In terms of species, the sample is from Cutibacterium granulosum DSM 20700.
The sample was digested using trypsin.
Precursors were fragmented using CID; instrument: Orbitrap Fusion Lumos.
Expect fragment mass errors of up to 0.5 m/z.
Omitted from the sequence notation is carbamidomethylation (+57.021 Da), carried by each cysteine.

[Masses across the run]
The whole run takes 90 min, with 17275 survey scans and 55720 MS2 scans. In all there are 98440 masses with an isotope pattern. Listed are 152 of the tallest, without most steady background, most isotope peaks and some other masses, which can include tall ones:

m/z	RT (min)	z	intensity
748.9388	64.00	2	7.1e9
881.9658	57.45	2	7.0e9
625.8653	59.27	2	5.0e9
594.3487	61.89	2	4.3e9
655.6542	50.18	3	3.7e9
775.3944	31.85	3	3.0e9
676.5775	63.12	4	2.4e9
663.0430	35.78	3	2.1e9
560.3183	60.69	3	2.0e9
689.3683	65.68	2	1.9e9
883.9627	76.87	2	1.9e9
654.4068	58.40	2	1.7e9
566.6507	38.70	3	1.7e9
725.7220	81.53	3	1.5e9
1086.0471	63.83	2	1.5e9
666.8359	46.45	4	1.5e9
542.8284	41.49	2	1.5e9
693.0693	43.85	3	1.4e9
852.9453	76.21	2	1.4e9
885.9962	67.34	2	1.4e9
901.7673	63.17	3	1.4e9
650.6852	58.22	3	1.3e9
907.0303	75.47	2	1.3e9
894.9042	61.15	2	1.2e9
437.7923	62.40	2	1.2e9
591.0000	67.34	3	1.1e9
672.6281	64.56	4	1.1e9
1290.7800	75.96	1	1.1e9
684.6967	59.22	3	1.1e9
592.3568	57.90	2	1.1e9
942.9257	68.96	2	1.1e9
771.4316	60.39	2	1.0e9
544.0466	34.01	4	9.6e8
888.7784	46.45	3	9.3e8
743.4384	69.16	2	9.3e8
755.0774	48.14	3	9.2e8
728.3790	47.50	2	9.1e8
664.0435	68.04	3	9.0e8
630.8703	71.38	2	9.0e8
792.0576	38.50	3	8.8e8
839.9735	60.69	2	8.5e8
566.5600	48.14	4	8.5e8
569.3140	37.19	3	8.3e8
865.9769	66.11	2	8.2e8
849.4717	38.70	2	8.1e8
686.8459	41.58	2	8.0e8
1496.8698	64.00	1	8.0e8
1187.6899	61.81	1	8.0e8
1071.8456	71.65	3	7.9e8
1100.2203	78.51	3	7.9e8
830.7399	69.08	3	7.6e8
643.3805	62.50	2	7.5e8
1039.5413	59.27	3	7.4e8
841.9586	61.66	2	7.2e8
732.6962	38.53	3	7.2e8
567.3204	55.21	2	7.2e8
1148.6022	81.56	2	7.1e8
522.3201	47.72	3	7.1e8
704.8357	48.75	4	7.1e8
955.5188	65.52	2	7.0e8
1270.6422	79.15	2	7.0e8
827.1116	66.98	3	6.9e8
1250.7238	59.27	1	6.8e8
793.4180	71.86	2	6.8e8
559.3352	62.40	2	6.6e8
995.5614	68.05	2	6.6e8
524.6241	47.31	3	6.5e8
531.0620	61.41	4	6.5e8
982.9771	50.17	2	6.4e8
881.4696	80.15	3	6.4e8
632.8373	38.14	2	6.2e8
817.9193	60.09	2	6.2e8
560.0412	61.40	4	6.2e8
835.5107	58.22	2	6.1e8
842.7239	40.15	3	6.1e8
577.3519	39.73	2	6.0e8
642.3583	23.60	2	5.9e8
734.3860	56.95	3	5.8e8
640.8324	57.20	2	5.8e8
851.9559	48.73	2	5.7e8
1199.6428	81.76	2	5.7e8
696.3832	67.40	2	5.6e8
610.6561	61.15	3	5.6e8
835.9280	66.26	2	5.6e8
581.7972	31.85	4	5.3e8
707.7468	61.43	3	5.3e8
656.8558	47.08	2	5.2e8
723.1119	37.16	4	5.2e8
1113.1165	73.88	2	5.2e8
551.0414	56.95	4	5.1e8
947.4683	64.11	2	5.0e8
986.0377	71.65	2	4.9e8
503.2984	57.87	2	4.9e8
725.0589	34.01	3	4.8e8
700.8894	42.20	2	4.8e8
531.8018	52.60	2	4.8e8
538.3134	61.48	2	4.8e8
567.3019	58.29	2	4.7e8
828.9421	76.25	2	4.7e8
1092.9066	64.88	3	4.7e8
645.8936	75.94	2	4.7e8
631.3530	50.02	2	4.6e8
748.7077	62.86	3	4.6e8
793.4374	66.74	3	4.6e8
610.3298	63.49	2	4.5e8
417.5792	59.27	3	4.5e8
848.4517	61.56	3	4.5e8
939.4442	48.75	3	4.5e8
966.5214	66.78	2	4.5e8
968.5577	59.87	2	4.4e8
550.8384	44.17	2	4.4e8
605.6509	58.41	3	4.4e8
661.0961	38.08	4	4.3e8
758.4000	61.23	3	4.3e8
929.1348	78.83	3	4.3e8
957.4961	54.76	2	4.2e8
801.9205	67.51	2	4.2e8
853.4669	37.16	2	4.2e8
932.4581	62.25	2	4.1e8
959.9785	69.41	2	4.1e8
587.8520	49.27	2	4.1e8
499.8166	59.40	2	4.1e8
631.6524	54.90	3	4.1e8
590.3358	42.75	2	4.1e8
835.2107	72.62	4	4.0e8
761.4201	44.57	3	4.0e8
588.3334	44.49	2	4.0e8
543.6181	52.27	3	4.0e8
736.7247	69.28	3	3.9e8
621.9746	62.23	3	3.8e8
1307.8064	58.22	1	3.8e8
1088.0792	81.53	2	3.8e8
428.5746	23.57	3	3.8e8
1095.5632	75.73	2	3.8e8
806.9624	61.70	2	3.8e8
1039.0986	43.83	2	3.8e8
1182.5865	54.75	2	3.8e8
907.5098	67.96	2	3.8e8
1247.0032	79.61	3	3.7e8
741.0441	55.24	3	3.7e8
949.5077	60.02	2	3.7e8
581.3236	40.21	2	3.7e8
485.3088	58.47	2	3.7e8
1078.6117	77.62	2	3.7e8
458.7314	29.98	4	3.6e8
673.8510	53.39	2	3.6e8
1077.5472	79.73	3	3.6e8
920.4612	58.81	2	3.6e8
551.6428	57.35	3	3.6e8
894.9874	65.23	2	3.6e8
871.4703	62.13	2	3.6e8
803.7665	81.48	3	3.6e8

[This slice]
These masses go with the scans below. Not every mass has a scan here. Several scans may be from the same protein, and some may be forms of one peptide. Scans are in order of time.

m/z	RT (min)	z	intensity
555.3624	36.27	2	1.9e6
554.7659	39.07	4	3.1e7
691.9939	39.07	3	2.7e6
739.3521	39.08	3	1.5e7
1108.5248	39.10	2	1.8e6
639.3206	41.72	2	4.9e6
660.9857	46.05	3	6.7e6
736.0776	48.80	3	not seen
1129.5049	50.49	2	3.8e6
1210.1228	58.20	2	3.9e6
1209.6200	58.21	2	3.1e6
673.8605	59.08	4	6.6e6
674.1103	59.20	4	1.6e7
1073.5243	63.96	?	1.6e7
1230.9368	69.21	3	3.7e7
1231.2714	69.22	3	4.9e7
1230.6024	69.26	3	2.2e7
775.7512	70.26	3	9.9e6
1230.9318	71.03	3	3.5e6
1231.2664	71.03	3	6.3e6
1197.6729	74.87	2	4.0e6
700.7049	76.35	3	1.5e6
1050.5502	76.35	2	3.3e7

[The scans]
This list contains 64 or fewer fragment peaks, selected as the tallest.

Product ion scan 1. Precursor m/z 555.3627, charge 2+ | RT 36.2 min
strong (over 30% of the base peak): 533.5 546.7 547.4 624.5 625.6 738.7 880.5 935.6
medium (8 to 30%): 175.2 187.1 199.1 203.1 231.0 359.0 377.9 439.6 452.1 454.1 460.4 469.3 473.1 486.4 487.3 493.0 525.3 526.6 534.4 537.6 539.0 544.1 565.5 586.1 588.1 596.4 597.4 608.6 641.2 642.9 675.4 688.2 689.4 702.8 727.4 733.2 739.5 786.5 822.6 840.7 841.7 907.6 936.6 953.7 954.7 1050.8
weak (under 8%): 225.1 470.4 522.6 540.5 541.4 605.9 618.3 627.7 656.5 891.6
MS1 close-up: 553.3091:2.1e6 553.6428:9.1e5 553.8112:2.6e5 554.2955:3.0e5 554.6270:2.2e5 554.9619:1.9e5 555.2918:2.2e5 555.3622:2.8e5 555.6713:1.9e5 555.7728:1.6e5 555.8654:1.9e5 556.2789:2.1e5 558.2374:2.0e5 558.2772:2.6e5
Sequences that fit:
- RLLAAVPTIR (secure, 99%)
Source protein: ABC transporter, ATP-binding protein (H641_02108, U1GMG3)
Assigned peaks: y1 = 175.2 | y4-NH3 = 469.3 | y4-NH3 isotope = 470.4 | y4 = 486.4 | b5 = 525.3 | parent-H2O(2+) = 546.7 | a6 = 596.4 | b6 = 624.5 | b6 isotope = 625.6 | y6 = 656.5 | y7 = 727.4 | b8 = 822.6 | y8 = 840.7 | y8 isotope = 841.7 | a9 = 907.6 | b9 = 935.6 | y9 = 953.7 | y9 isotope = 954.7

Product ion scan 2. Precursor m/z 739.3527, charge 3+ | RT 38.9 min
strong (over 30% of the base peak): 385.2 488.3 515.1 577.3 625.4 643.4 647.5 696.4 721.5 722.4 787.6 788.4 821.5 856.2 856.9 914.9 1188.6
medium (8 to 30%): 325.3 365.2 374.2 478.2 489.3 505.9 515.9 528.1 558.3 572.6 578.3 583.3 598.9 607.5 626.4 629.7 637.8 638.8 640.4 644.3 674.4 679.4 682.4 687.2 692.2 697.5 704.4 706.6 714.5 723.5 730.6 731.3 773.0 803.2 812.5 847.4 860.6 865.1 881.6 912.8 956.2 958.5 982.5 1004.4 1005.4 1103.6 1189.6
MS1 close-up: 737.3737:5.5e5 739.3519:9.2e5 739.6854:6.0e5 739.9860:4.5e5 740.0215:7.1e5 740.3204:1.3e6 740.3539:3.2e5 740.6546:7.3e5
Sequences that fit:
- AAYSLHAEDDDFGQAHTLVR (secure, 99%)
Source protein: Catalase (H641_01728, U1GMU8)
Assigned peaks: a4 = 365.2 | y4 = 488.3 | y4 isotope = 489.3 | y9(2+) = 515.1 | y10(2+) = 572.6 | b16(3+) = 577.3 | y5 = 625.4 | y5 isotope = 626.4 | y11(2+) = 629.7 | b6 = 643.4 | b6 isotope = 644.3 | y6-NH3 = 679.4 | y6 = 696.4 | b7 = 714.5 | y14(2+) = 787.6 | y15(2+) = 856.2 | b16(2+) = 865.1 | y8 = 881.6 | y16(2+) = 912.8 | y17(2+) = 956.2 | b9 = 958.5 | b11 = 1188.6 | b11 isotope = 1189.6

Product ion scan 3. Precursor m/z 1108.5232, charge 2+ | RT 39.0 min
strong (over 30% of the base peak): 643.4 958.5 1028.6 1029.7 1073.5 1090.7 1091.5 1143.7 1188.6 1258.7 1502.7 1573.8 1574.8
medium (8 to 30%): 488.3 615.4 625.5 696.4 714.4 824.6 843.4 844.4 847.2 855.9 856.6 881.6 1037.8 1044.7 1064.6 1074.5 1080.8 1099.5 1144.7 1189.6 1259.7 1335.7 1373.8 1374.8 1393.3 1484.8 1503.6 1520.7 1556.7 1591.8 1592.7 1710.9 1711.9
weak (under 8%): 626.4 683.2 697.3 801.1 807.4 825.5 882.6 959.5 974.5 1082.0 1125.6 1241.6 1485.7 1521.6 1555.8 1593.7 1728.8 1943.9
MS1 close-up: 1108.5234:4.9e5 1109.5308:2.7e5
The same neutral mass as scan 2, in a different charge state and at about the same time. The peaks in common include scan 2's b6, b7, b9, b11, y5 and y8.
Sequences that fit:
- AAYSLHAEDDDFGQAHTLVR (secure, 99%)
Source protein: Catalase (H641_01728, U1GMU8)
Assigned peaks: b5-H2O or y4 = 488.3 | a6 = 615.4 | y5 = 625.5 | y5 isotope = 626.4 | b6 = 643.4 | b7-H2O or y6 = 696.4 | b7 = 714.4 | y7-NH3 = 807.4 | y7 = 824.6 | b8 = 843.4 | b8 isotope = 844.4 | y15(2+) or b16-H2O(2+) = 855.9 | y8 = 881.6 | y8 isotope = 882.6 | b9 = 958.5 | b9 isotope = 959.5 | y9 = 1028.6 | y9 isotope = 1029.7 | y18(2+) = 1037.8 | b10 = 1073.5 | b10 isotope = 1074.5 | parent-H2O(2+) = 1099.5 | y10-H2O = 1125.6 | y10 = 1143.7 | y10 isotope = 1144.7 | b11 = 1188.6 | b11 isotope = 1189.6 | y11-NH3 = 1241.6 | y11 = 1258.7 | y11 isotope = 1259.7 | b12 = 1335.7 | y12 = 1373.8 | y12 isotope = 1374.8 | y13-H2O = 1484.8 | y13 = 1502.7 | b14 = 1520.7 | b14 isotope = 1521.6 | y14-H2O = 1555.8 | y14-NH3 = 1556.7 | y14 = 1573.8 | y14 isotope = 1574.8 | b15 = 1591.8 | b15 isotope = 1592.7 | y15 = 1710.9 | y15 isotope = 1711.9 | b16 = 1728.8

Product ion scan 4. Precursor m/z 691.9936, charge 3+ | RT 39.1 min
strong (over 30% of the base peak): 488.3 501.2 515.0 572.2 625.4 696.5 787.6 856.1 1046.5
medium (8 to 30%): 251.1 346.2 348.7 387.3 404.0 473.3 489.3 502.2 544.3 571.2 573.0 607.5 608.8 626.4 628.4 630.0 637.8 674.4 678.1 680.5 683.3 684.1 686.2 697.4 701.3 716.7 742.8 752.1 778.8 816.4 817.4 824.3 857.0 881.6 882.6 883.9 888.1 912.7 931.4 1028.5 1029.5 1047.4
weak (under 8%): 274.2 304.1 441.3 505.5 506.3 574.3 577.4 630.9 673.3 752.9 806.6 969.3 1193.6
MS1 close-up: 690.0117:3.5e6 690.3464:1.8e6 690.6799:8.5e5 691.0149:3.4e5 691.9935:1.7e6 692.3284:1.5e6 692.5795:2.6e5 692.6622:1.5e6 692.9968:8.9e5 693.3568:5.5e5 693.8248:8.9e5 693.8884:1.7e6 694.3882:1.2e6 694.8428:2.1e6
Compared with scan 3, this peptide measures about 142.07 Da lighter. The two peak together, so the shorter may have broken off the longer in the ion source. Shared peaks include that scan's y5, y8 and y9. Shifted by that mass: scan 3's b6 to 501.2 (b4 here), b8 to 701.3 (b6 here), b9 to 816.4 (b7 here), b10 to 931.4 (b8 here), b11 to 1046.5 (b9 here).
Sequences that fit:
- YSLHAEDDDFGQAHTLVR (secure, 99%)
Source protein: Catalase (H641_01728, U1GMU8)
Assigned peaks: b2 = 251.1 | y2 = 274.2 | b3-H2O = 346.2 | y3 = 387.3 | y8(2+) = 441.3 | y4 = 488.3 | y4 isotope = 489.3 | b4 = 501.2 | b4 isotope = 502.2 | y9(2+) = 515.0 | a5 = 544.3 | y15(3+) = 571.2 | b5 or y10(2+) = 572.2 | y16(3+) = 608.8 | y5 = 625.4 | y5 isotope = 626.4 | y11(2+) = 630.0 | y17(3+) = 637.8 | a6 = 673.3 | b6-H2O = 683.3 | parent-H2O(3+) = 686.2 | y6 = 696.5 | y6 isotope = 697.4 | b6 = 701.3 | y13(2+) = 752.1 | y14(2+) = 787.6 | y7-H2O = 806.6 | b7 = 816.4 | b7 isotope = 817.4 | y15(2+) = 856.1 | y8 = 881.6 | y8 isotope = 882.6 | y16(2+) = 912.7 | b8 = 931.4 | y9 = 1028.5 | y9 isotope = 1029.5 | b9 = 1046.5 | b9 isotope = 1047.4 | b10 = 1193.6

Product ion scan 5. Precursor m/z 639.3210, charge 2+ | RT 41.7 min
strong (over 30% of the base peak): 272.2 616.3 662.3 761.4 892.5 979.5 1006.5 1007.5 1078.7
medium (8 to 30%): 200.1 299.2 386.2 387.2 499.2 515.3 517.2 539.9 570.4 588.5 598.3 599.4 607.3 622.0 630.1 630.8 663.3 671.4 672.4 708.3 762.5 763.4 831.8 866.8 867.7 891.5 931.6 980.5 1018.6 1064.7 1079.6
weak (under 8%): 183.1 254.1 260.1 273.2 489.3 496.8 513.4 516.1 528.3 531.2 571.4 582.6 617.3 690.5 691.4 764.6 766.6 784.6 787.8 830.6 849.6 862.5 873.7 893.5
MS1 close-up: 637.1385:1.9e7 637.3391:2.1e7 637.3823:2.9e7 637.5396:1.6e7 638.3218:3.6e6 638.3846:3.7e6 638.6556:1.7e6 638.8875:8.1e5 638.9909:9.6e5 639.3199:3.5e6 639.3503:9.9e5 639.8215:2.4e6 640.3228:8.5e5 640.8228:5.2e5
Sequences that fit:
- AQVSMVFQDPR (secure, 99%)
Source protein: ABC transporter, ATP-binding protein (H641_02108, U1GMG3)
Assigned peaks: b2-NH3 = 183.1 | b2 = 200.1 | y2-H2O = 254.1 | y2 = 272.2 | b3 = 299.2 | b4 = 386.2 | y3 = 387.2 | a5 = 489.3 | b5-H2O = 499.2 | y4 = 515.3 | b5 = 517.2 | y9(2+) = 539.9 | b6-H2O = 598.3 | b6 = 616.3 | b6 isotope = 617.3 | y5 = 662.3 | y5 isotope = 663.3 | y6 = 761.4 | y6 isotope = 762.5 | b8 = 891.5 | y7 = 892.5 | y7 isotope = 893.5 | y8 = 979.5 | y8 isotope = 980.5 | b9 = 1006.5 | b9 isotope = 1007.5 | y9 = 1078.7 | y9 isotope = 1079.6

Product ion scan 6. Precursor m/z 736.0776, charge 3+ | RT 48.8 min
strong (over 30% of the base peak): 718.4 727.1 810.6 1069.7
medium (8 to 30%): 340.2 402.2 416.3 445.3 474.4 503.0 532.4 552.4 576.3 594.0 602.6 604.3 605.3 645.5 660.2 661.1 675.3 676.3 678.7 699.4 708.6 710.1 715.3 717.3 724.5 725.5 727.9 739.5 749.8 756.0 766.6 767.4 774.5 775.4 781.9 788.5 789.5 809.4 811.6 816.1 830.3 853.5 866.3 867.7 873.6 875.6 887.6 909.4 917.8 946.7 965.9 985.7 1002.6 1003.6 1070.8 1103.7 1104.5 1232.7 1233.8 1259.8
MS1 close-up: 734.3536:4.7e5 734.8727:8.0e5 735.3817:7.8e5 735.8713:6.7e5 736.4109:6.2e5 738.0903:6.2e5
Sequences that fit:
- RIVSALVAHGVTDVIVCPGSR (secure, 99%)
Source protein: 2-succinyl-5-enolpyruvyl-6-hydroxy-3-cyclohexene-1-carboxylate synthase (menD, U1GG97)
Assigned peaks: y4 = 416.3 | b10(2+) = 503.0 | y10(2+) or b11(2+) = 552.4 | y5 = 576.3 | y6 = 675.3 | y6 isotope = 676.3 | b14(2+) = 710.1 | b7 = 739.5 | b15(2+) = 766.6 | y7 = 788.5 | y7 isotope = 789.5 | b8 = 810.6 | b8 isotope = 811.6 | b16(2+) = 816.1 | y8 = 887.6 | y9 = 1002.6 | y10 or b11 = 1103.7 | y12 = 1259.8

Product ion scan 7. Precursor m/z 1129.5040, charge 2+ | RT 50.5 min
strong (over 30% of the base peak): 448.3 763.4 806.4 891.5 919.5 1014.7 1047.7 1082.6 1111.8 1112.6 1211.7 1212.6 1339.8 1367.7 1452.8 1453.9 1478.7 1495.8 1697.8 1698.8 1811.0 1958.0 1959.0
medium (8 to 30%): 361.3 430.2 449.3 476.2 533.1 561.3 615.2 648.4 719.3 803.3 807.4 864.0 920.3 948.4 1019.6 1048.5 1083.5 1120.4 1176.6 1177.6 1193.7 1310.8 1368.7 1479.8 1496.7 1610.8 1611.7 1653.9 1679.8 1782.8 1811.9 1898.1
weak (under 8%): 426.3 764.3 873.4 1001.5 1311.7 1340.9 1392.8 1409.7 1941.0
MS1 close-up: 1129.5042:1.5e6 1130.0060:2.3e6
Sequences that fit:
- YHFISDQGVEYLSNEDADR (secure, 99%)
Source protein: Catalase (H641_01728, U1GMU8)
Assigned peaks: y3 = 361.3 | b3-H2O = 430.2 | b3 = 448.3 | b3 isotope = 449.3 | y4 = 476.2 | b4 = 561.3 | b5 = 648.4 | y6 = 719.3 | b6 = 763.4 | b6 isotope = 764.3 | y7 = 806.4 | y7 isotope = 807.4 | b7-H2O = 873.4 | b7 = 891.5 | y8 = 919.5 | y8 isotope = 920.3 | b8 = 948.4 | a9 = 1019.6 | b9 = 1047.7 | b9 isotope = 1048.5 | y9 = 1082.6 | y9 isotope = 1083.5 | parent-H2O(2+) = 1120.4 | b10 = 1176.6 | b10 isotope = 1177.6 | y10 = 1211.7 | y10 isotope = 1212.6 | y11 = 1310.8 | b11 = 1339.8 | b11 isotope = 1340.9 | y12 = 1367.7 | y12 isotope = 1368.7 | b12 = 1452.8 | b12 isotope = 1453.9 | y13-NH3 = 1478.7 | y13-NH3 isotope = 1479.8 | y13 = 1495.8 | y13 isotope = 1496.7 | y14 = 1610.8 | y14 isotope = 1611.7 | b14 = 1653.9 | y15-H2O = 1679.8 | y15 = 1697.8 | y15 isotope = 1698.8 | b15 = 1782.8 | y16 = 1811.0 | y16 isotope = 1811.9 | y17 = 1958.0 | y17 isotope = 1959.0

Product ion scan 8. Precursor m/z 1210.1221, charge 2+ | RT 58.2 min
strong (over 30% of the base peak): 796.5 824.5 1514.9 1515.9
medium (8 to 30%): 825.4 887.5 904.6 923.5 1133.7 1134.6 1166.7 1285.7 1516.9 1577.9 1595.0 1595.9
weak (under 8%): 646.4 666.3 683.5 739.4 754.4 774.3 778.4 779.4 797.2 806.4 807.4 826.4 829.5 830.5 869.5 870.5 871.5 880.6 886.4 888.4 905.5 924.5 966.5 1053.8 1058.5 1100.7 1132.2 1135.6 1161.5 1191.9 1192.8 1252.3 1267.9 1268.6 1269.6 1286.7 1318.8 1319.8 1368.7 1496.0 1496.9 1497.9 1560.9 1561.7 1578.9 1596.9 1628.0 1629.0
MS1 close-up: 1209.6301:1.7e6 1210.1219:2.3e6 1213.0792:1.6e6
Sequences that fit:
- IGTNYNQLPVNAPIVPTNSYDK with an M+1 precursor (favoured, 65%)
- IGTNYNQLPVN(deam)APIVPTNSYDK (outside chance, 20%)
The extra dalton could be deamidation or an isotope peak.
Source protein: Catalase (H641_01728, U1GMU8)
Assigned peaks (first sequence): b6-NH3 = 646.4 | y7 = 824.5 | y7 isotope = 825.4 | b8-NH3 = 887.5 | b8-NH3 isotope = 888.4 | b8 = 904.6 | y8 = 923.5 | y8 isotope = 924.5 | b10 = 1100.7 | y10 = 1133.7 | y10 isotope = 1134.6 | b12 = 1285.7 | b12 isotope = 1286.7 | y12 = 1318.8 | y12 isotope = 1319.8 | b14 = 1496.0 | y14 = 1514.9 | y14 isotope = 1515.9 | b15-NH3 = 1577.9 | b15-NH3 isotope = 1578.9 | b15 = 1595.0 | b15 isotope = 1595.9 | y15 = 1628.0 | y15 isotope = 1629.0

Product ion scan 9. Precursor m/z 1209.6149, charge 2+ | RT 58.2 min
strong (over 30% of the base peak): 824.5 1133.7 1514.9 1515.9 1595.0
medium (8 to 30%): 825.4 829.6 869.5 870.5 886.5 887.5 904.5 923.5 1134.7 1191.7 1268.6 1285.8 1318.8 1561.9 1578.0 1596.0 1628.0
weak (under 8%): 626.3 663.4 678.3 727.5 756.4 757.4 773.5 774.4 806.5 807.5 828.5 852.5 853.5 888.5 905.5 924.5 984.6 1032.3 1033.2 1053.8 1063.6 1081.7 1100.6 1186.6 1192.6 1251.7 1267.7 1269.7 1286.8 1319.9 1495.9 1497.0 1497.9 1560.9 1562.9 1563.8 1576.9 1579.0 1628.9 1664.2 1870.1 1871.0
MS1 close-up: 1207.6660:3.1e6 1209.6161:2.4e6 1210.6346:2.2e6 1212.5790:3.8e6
Sequences that fit:
- IGTNYNQLPVNAPIVPTNSYDK (probable, 90%)
Source protein: Catalase (H641_01728, U1GMU8)
Assigned peaks: y5 = 626.3 | b6 = 663.4 | y6 = 727.5 | b7-H2O = 773.5 | b7-NH3 = 774.4 | y7-H2O = 806.5 | y7-NH3 = 807.5 | y7 = 824.5 | y7 isotope = 825.4 | y16-H2O(2+) = 869.5 | b8-H2O = 886.5 | b8-NH3 = 887.5 | b8-NH3 isotope = 888.5 | b8 = 904.5 | y8 = 923.5 | y8 isotope = 924.5 | b9-NH3 = 984.6 | b10 = 1100.6 | y10 = 1133.7 | y10 isotope = 1134.7 | b12-H2O = 1267.7 | b12-NH3 = 1268.6 | b12-NH3 isotope = 1269.7 | b12 = 1285.8 | b12 isotope = 1286.8 | y12 = 1318.8 | y12 isotope = 1319.9 | b14 = 1495.9 | y14 = 1514.9 | y14 isotope = 1515.9 | b15-H2O = 1576.9 | b15-NH3 = 1578.0 | b15-NH3 isotope = 1579.0 | b15 = 1595.0 | b15 isotope = 1596.0 | y15 = 1628.0 | y15 isotope = 1628.9 | y17 = 1870.1 | y17 isotope = 1871.0

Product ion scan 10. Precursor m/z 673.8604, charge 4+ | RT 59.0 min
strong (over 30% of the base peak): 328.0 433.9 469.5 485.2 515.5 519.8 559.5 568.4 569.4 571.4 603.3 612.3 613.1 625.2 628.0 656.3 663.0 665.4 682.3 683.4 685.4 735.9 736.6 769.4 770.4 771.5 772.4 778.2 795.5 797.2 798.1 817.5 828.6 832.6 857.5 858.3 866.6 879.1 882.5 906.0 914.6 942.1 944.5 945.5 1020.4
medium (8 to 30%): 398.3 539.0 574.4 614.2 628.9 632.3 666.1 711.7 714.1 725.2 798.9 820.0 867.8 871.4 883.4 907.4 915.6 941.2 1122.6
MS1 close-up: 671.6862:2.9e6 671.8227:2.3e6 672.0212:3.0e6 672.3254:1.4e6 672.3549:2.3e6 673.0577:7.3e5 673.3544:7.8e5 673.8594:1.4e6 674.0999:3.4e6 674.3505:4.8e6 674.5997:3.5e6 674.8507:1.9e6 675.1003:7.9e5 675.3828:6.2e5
Sequences that fit:
- RPDEGDVLFAGSSILASHADLRPLR (probable, 90%)
Source protein: ABC transporter, ATP-binding protein (H641_02108, U1GMG3)
Assigned peaks: b9(2+) = 515.5 | y13(2+) = 725.2 | y6 or b7 = 769.4 | y15(2+) = 797.2 | y16(2+) = 832.6 | b8 = 882.5 | y17(2+) = 906.0 | b20(2+) = 1020.4

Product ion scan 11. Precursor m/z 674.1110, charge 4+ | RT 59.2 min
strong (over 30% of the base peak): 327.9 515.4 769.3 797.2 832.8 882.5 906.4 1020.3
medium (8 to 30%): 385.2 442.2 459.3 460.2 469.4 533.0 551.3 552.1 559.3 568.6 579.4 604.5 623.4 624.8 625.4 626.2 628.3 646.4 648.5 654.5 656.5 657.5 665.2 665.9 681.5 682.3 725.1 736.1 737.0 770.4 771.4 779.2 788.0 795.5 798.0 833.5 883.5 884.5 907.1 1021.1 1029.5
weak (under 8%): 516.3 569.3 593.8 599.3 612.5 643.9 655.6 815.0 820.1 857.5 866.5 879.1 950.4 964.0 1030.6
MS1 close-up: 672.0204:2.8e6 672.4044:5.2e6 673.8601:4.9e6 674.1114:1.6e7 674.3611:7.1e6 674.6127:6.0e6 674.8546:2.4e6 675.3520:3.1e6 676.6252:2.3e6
Sequences that fit:
- RPDEGDVLFAGSSILASHADLRPLR with an M+1 precursor (secure, 99%)
Source protein: ABC transporter, ATP-binding protein (H641_02108, U1GMG3)
Assigned peaks: y5(2+) = 327.9 | b9(2+) = 515.4 | y9(2+) = 533.0 | b11(2+) = 579.4 | y17(3+) = 604.5 | y5 = 654.5 | y5 isotope = 655.6 | y12(2+) = 681.5 | y13(2+) = 725.1 | y6 or b7 = 769.3 | b15(2+) = 779.2 | y15(2+) = 797.2 | b16(2+) = 815.0 | y16(2+) = 832.8 | b8 = 882.5 | b8 isotope = 883.5 | y17(2+) = 906.4 | b20(2+) = 1020.3 | b9 = 1029.5 | b9 isotope = 1030.6

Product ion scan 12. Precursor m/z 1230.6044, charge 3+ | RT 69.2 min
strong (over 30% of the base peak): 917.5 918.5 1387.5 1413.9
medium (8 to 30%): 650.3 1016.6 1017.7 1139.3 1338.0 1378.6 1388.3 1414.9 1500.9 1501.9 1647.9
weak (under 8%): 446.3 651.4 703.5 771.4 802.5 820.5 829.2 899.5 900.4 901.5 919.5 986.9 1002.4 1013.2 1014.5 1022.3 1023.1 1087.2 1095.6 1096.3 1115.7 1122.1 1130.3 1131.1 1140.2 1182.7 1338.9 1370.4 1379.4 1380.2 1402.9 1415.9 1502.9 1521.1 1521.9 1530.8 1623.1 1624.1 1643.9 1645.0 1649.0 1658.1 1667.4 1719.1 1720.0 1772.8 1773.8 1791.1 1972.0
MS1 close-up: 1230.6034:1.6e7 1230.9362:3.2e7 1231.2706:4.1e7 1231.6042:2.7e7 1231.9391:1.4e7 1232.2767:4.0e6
Sequences that fit:
- FTLNENPTNHYAQIEQAAFSPSNVVPGIGFSPDK (probable, 90%)
Source protein: Catalase (H641_01728, U1GMU8)
Assigned peaks: y4 = 446.3 | y6 = 650.3 | y6 isotope = 651.4 | y8-H2O = 802.5 | y8 = 820.5 | y9 or b8 = 917.5 | b18-H2O(2+) = 1013.2 | b9-NH3 = 1014.5 | y10 = 1016.6 | y10 isotope = 1017.7 | b18(2+) = 1022.3 | b19(2+) = 1095.6 | y11 = 1115.7 | b20-H2O(2+) = 1130.3 | b20(2+) = 1139.3 | b24(2+) = 1338.0 | y26(2+) or b25(2+) = 1387.5 | b12 = 1402.9 | y14 = 1413.9 | y14 isotope = 1414.9 | y15 = 1500.9 | y15 isotope = 1501.9 | b28(2+) = 1521.1 | b13 = 1530.8 | b30(2+) = 1623.1 | b14 = 1643.9 | b14 isotope = 1645.0 | y16 = 1647.9 | y16 isotope = 1649.0 | y17 = 1719.1 | y17 isotope = 1720.0 | b17 = 1972.0

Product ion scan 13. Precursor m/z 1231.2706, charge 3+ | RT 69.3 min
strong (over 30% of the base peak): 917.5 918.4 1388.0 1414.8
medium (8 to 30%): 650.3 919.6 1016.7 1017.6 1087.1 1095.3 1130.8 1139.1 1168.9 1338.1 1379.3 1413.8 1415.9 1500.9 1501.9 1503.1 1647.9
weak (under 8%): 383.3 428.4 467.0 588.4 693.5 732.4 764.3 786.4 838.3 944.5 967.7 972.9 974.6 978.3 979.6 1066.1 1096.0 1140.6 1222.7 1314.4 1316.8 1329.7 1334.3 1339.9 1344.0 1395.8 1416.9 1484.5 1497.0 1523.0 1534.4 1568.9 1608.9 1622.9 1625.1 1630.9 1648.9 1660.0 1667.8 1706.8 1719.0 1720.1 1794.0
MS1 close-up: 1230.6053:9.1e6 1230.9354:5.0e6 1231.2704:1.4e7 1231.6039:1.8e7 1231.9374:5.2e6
Sequences that fit:
- FTLN(deam)ENPTNHYAQIEQAAFSPSNVVPGIGFSPDK with an M+1 precursor (outside chance, 35%)
- FTLNEN(deam)PTNHYAQIEQAAFSPSNVVPGIGFSPDK with an M+1 precursor (outside chance, 25%)
- FTLNENPTNHYAQIEQAAFSPSNVVPGIGFSPDK with an M+2 precursor (outside chance, 15%)
- FTLNENPTN(deam)HYAQIEQAAFSPSNVVPGIGFSPDK with an M+1 precursor (outside chance, 5%)
The extra dalton could be deamidation or an isotope peak.
Source protein: Catalase (H641_01728, U1GMU8)
Assigned peaks (first sequence): b5-H2O = 588.4 | y6 = 650.3 | y9 = 917.5 | y10 = 1016.7 | y10 isotope = 1017.6 | b19-H2O(2+) = 1087.1 | b19(2+) = 1096.0 | b20-H2O(2+) = 1130.8 | b22-H2O(2+) = 1222.7 | y13 = 1316.8 | b24(2+) = 1338.1 | b25(2+) = 1388.0 | y14-H2O = 1395.8 | y14 = 1413.8 | y15 = 1500.9 | y29-H2O(2+) = 1534.4 | y16-NH3 = 1630.9 | y16 = 1647.9 | y16 isotope = 1648.9 | y17 = 1719.0 | y17 isotope = 1720.1

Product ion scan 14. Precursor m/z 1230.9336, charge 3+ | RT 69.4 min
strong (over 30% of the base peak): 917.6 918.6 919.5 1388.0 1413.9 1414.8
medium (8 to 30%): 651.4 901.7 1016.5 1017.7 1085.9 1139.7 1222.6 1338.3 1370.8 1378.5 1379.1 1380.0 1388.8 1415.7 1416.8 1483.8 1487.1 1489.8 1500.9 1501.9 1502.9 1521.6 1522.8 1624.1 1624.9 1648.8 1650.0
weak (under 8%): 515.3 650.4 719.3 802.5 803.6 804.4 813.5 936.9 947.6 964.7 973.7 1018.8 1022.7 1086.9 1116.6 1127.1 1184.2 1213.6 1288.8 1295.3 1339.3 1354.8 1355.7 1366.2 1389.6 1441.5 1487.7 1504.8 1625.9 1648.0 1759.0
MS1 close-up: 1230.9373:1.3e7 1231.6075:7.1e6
Sequences that fit:
- FTLNENPTNHYAQIEQAAFSPSN(deam)VVPGIGFSPDK (outside chance, 20%)
- FTLNENPTNHYAQIEQ(deam)AAFSPSNVVPGIGFSPDK (outside chance, 15%)
- FTLNENPTN(deam)HYAQIEQAAFSPSNVVPGIGFSPDK (outside chance, 15%)
- FTLNENPTNHYAQ(deam)IEQAAFSPSNVVPGIGFSPDK (outside chance, 10%)
Same sequence; the site is what is uncertain.
Source protein: Catalase (H641_01728, U1GMU8), if the peptide is right
Assigned peaks (first sequence): y6 = 650.4 | b6 = 719.3 | y8-H2O = 802.5 | y8-NH3 = 803.6 | y9 = 917.6 | y10 = 1016.5 | b23(2+) = 1288.8 | b24(2+) = 1338.3 | y26(2+) or b25(2+) = 1388.0 | y14 = 1414.8 | y14 isotope = 1415.7 | y15-H2O = 1483.8 | y28(2+) = 1487.1 | y15 = 1501.9 | y15 isotope = 1502.9 | b28(2+) = 1521.6 | y16 = 1648.8

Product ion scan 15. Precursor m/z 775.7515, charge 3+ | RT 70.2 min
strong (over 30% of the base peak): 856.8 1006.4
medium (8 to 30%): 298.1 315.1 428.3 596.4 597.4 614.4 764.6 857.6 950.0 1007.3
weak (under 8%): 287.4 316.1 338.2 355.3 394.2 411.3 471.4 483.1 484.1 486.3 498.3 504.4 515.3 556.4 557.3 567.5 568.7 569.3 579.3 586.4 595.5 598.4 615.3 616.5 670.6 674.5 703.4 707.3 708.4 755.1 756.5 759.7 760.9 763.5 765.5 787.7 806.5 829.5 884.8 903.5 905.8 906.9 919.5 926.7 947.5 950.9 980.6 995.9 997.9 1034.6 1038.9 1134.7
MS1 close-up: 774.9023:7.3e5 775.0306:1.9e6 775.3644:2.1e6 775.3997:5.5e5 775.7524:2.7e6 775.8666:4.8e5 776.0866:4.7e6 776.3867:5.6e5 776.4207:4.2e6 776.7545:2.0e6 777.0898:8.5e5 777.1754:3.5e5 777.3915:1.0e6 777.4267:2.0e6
Sequences that fit:
- WQLSVPAGFPADDRLDAVVLR (probable, 90%)
Source protein: 2-succinyl-5-enolpyruvyl-6-hydroxy-3-cyclohexene-1-carboxylate synthase (menD, U1GG97)
Assigned peaks: b2-NH3 = 298.1 | b2 = 315.1 | b3 = 428.3 | y4 = 486.3 | b4-NH3 = 498.3 | b4 = 515.3 | y5 = 557.3 | b5-H2O = 596.4 | b5-NH3 = 597.4 | b5-NH3 isotope = 598.4 | b5 = 614.4 | b5 isotope = 615.3 | y12(2+) = 670.6 | y16(2+) = 856.8 | y18(2+) = 950.0 | y19(2+) = 1006.4

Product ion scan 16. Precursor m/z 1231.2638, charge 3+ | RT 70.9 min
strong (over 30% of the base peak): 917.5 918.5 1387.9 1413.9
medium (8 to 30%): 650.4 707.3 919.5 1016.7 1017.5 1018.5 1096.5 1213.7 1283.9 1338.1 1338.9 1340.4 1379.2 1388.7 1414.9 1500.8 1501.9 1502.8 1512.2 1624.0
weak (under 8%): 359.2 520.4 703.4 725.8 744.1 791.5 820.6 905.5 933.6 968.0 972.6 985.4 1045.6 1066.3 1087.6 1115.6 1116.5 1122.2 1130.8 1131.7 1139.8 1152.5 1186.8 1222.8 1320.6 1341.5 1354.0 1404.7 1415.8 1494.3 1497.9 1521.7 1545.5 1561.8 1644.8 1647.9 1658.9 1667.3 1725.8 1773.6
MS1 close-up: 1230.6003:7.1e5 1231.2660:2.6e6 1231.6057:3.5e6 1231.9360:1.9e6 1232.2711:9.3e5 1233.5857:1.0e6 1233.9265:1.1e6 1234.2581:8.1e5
Sequences that fit:
- FTLN(deam)EN(deam)PTNHYAQIEQAAFSPSNVVPGIGFSPDK (outside chance, 30%)
- FTLN(deam)ENPTNHYAQIEQAAFSPSNVVPGIGFSPDK with an M+1 precursor (outside chance, 15%)
- FTLNEN(deam)PTNHYAQIEQAAFSPSNVVPGIGFSPDK with an M+1 precursor (outside chance, 10%)
- FTLN(deam)ENPTNHYAQIEQ(deam)AAFSPSNVVPGIGFSPDK (outside chance, 5%)
Source protein: Catalase (H641_01728, U1GMU8), if the peptide is right
Assigned peaks (first sequence): y3 = 359.2 | y6 = 650.4 | y14(2+) = 707.3 | y8 = 820.6 | y9 = 917.5 | y9 isotope = 918.5 | y10 = 1016.7 | y10 isotope = 1017.5 | b19-H2O(2+) = 1087.6 | b19(2+) = 1096.5 | y11 = 1115.6 | y11 isotope = 1116.5 | b10-H2O = 1152.5 | b24(2+) = 1338.9 | b25-H2O(2+) = 1379.2 | b12 = 1404.7 | y14 = 1413.9 | y14 isotope = 1414.9 | y15 = 1500.8 | y15 isotope = 1501.9 | b30(2+) = 1624.0 | y16 = 1647.9 | b31(2+) = 1667.3 | b33(2+) = 1773.6

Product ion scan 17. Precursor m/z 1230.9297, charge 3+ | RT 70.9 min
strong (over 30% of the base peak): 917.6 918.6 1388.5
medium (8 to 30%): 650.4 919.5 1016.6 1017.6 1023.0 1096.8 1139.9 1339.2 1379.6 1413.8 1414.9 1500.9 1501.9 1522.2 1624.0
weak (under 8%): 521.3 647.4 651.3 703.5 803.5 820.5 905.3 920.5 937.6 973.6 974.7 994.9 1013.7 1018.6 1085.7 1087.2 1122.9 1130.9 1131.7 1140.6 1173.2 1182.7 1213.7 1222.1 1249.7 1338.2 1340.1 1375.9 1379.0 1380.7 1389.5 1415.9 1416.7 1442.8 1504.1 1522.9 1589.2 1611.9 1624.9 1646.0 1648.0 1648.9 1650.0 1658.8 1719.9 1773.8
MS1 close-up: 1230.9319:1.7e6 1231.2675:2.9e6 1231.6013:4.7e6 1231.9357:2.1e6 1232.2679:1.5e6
Sequences that fit:
- FTLN(deam)ENPTNHYAQIEQAAFSPSNVVPGIGFSPDK (outside chance, 30%)
- FTLNEN(deam)PTNHYAQIEQAAFSPSNVVPGIGFSPDK (outside chance, 20%)
- FTLNENPTN(deam)HYAQIEQAAFSPSNVVPGIGFSPDK (outside chance, 10%)
- FTLNENPTNHYAQIEQAAFSPSN(deam)VVPGIGFSPDK (outside chance, 10%)
Same sequence; the site is what is uncertain.
Source protein: Catalase (H641_01728, U1GMU8), if the peptide is right
Assigned peaks (first sequence): y6 = 650.4 | y6 isotope = 651.3 | b6-NH3 = 703.5 | y8-NH3 = 803.5 | y8 = 820.5 | y9 = 917.6 | y9 isotope = 918.6 | y10 = 1016.6 | y10 isotope = 1017.6 | b20(2+) = 1139.9 | b24(2+) = 1338.2 | y14 = 1413.8 | y15 = 1500.9 | y15 isotope = 1501.9 | y16 = 1648.0 | b15 = 1773.8

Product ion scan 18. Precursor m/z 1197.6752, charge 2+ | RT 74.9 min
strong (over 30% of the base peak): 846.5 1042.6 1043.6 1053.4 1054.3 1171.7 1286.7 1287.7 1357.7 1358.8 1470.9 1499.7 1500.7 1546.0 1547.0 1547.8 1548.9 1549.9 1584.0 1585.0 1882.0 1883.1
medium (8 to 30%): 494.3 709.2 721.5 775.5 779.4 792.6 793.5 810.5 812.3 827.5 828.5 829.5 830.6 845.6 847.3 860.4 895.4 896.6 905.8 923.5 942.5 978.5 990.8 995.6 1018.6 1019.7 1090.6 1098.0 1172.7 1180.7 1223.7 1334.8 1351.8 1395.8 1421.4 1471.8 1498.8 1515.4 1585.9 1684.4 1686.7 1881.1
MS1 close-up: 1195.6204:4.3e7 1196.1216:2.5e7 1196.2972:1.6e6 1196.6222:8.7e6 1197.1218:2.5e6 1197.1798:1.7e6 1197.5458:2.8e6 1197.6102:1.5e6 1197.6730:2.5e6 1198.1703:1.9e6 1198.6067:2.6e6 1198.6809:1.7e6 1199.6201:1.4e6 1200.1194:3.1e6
Sequences that fit:
- ALITNPTVLLADEPVSALDVSVR with an M+1 precursor (probable, 90%)
Source protein: ABC transporter, ATP-binding protein (H641_02108, U1GMG3)
Assigned peaks: b8-H2O or y15(2+) = 792.6 | b8 = 810.5 | y8-H2O = 828.5 | y8 = 846.5 | y8 isotope = 847.3 | b9 = 923.5 | b10-H2O = 1018.6 | y10 = 1042.6 | y10 isotope = 1043.6 | b11-NH3 = 1090.6 | y11 = 1171.7 | y11 isotope = 1172.7 | y12 = 1286.7 | y12 isotope = 1287.7 | b13-NH3 = 1334.8 | b13 = 1351.8 | y13 = 1357.7 | y13 isotope = 1358.8 | y14 = 1470.9 | y14 isotope = 1471.8 | b15 = 1547.8 | y15 = 1584.0 | y15 isotope = 1585.0 | y18 = 1881.1

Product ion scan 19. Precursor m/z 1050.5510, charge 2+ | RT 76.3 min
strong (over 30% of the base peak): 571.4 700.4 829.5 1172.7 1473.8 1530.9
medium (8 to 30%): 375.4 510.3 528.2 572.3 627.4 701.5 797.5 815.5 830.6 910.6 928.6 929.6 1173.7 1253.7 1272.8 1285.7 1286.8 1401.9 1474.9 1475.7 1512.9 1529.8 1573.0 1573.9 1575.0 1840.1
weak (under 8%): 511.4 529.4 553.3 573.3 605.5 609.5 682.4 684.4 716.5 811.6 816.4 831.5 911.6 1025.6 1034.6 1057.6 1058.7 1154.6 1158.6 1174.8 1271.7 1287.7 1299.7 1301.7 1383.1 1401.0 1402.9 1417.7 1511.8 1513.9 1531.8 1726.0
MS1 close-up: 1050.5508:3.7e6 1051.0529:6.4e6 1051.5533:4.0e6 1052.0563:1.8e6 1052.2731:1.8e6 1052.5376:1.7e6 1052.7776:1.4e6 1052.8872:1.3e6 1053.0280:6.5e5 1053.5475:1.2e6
Sequences that fit:
- LVDTVVGMLDEVEEPVLSR (secure, 99%)
Source protein: Catalase (H641_01728, U1GMU8)
Assigned peaks: y3 = 375.4 | b5-H2O = 510.3 | b5 = 528.2 | y5-H2O = 553.3 | y5 = 571.4 | y5 isotope = 572.3 | b6-H2O = 609.5 | b6 = 627.4 | y6-H2O = 682.4 | b7 = 684.4 | y6 = 700.4 | y6 isotope = 701.5 | b8-H2O = 797.5 | y7-H2O = 811.6 | b8 = 815.5 | b8 isotope = 816.4 | y7 = 829.5 | y7 isotope = 830.6 | b9-H2O or y8-H2O = 910.6 | y8 or b9 = 928.6 | b10-H2O = 1025.6 | y9 = 1057.6 | y10 = 1172.7 | y10 isotope = 1173.7 | b12-H2O = 1253.7 | b12 = 1271.7 | y11 = 1285.7 | y13 = 1473.8 | y13 isotope = 1474.9 | b14-H2O = 1511.8 | b14-H2O isotope = 1512.9 | b14 = 1529.8 | y14 = 1573.0 | y14 isotope = 1573.9 | b16 = 1726.0

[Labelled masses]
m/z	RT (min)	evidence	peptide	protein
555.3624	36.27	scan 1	RLLAAVPTIR	ABC transporter, ATP-binding protein (U1GMG3)
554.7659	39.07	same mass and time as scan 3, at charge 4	AAYSLHAEDDDFGQAHTLVR	Catalase (U1GMU8)
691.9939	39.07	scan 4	YSLHAEDDDFGQAHTLVR	Catalase (U1GMU8)
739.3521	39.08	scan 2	AAYSLHAEDDDFGQAHTLVR	Catalase (U1GMU8)
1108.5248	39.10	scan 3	AAYSLHAEDDDFGQAHTLVR	Catalase (U1GMU8)
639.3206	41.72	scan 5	AQVSMVFQDPR	ABC transporter, ATP-binding protein (U1GMG3)
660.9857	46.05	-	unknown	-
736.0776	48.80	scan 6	RIVSALVAHGVTDVIVCPGSR	menD
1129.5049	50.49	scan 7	YHFISDQGVEYLSNEDADR	Catalase (U1GMU8)
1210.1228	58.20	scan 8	IGTNYNQLPVNAPIVPTNSYDK with an M+1 precursor (uncertain)	Catalase (U1GMU8)
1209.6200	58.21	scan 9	IGTNYNQLPVNAPIVPTNSYDK	Catalase (U1GMU8)
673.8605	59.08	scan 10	RPDEGDVLFAGSSILASHADLRPLR	ABC transporter, ATP-binding protein (U1GMG3)
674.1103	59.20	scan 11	RPDEGDVLFAGSSILASHADLRPLR with an M+1 precursor	ABC transporter, ATP-binding protein (U1GMG3)
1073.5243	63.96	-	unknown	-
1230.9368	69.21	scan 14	FTLNENPTNHYAQIEQAAFSPSN(deam)VVPGIGFSPDK (only a guess)	Catalase (U1GMU8), if the peptide is right
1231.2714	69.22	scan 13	FTLN(deam)ENPTNHYAQIEQAAFSPSNVVPGIGFSPDK with an M+1 precursor (uncertain)	Catalase (U1GMU8)
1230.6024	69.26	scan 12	FTLNENPTNHYAQIEQAAFSPSNVVPGIGFSPDK	Catalase (U1GMU8)
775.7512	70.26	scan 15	WQLSVPAGFPADDRLDAVVLR	menD
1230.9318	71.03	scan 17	FTLN(deam)ENPTNHYAQIEQAAFSPSNVVPGIGFSPDK (only a guess)	Catalase (U1GMU8), if the peptide is right
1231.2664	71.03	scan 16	FTLN(deam)EN(deam)PTNHYAQIEQAAFSPSNVVPGIGFSPDK (only a guess)	Catalase (U1GMU8), if the peptide is right
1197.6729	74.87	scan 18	ALITNPTVLLADEPVSALDVSVR with an M+1 precursor	ABC transporter, ATP-binding protein (U1GMG3)
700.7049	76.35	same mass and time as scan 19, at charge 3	LVDTVVGMLDEVEEPVLSR	Catalase (U1GMU8)
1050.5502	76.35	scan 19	LVDTVVGMLDEVEEPVLSR	Catalase (U1GMU8)

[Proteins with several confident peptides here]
- Scans 1, 5, 10, 11 and 18: 4 peptides of ABC transporter, ATP-binding protein (H641_02108, U1GMG3). These scans cover residues 64-99, 166-188 and 251-260 of its 276 residues.
- Scans 2, 3, 4, 7, 8, 9, 12, 13 and 19: 6 peptides of Catalase (H641_01728, U1GMU8). These scans cover residues 215-233, 297-330, 347-368, 412-431 and 442-460 of its 483 residues. Scans 14, 16 and 17 may belong here too.
- Scans 6 and 15: 2 peptides of 2-succinyl-5-enolpyruvyl-6-hydroxy-3-cyclohexene-1-carboxylate synthase (menD, U1GG97). These scans cover residues 9-29 and 130-150 of its 528 residues.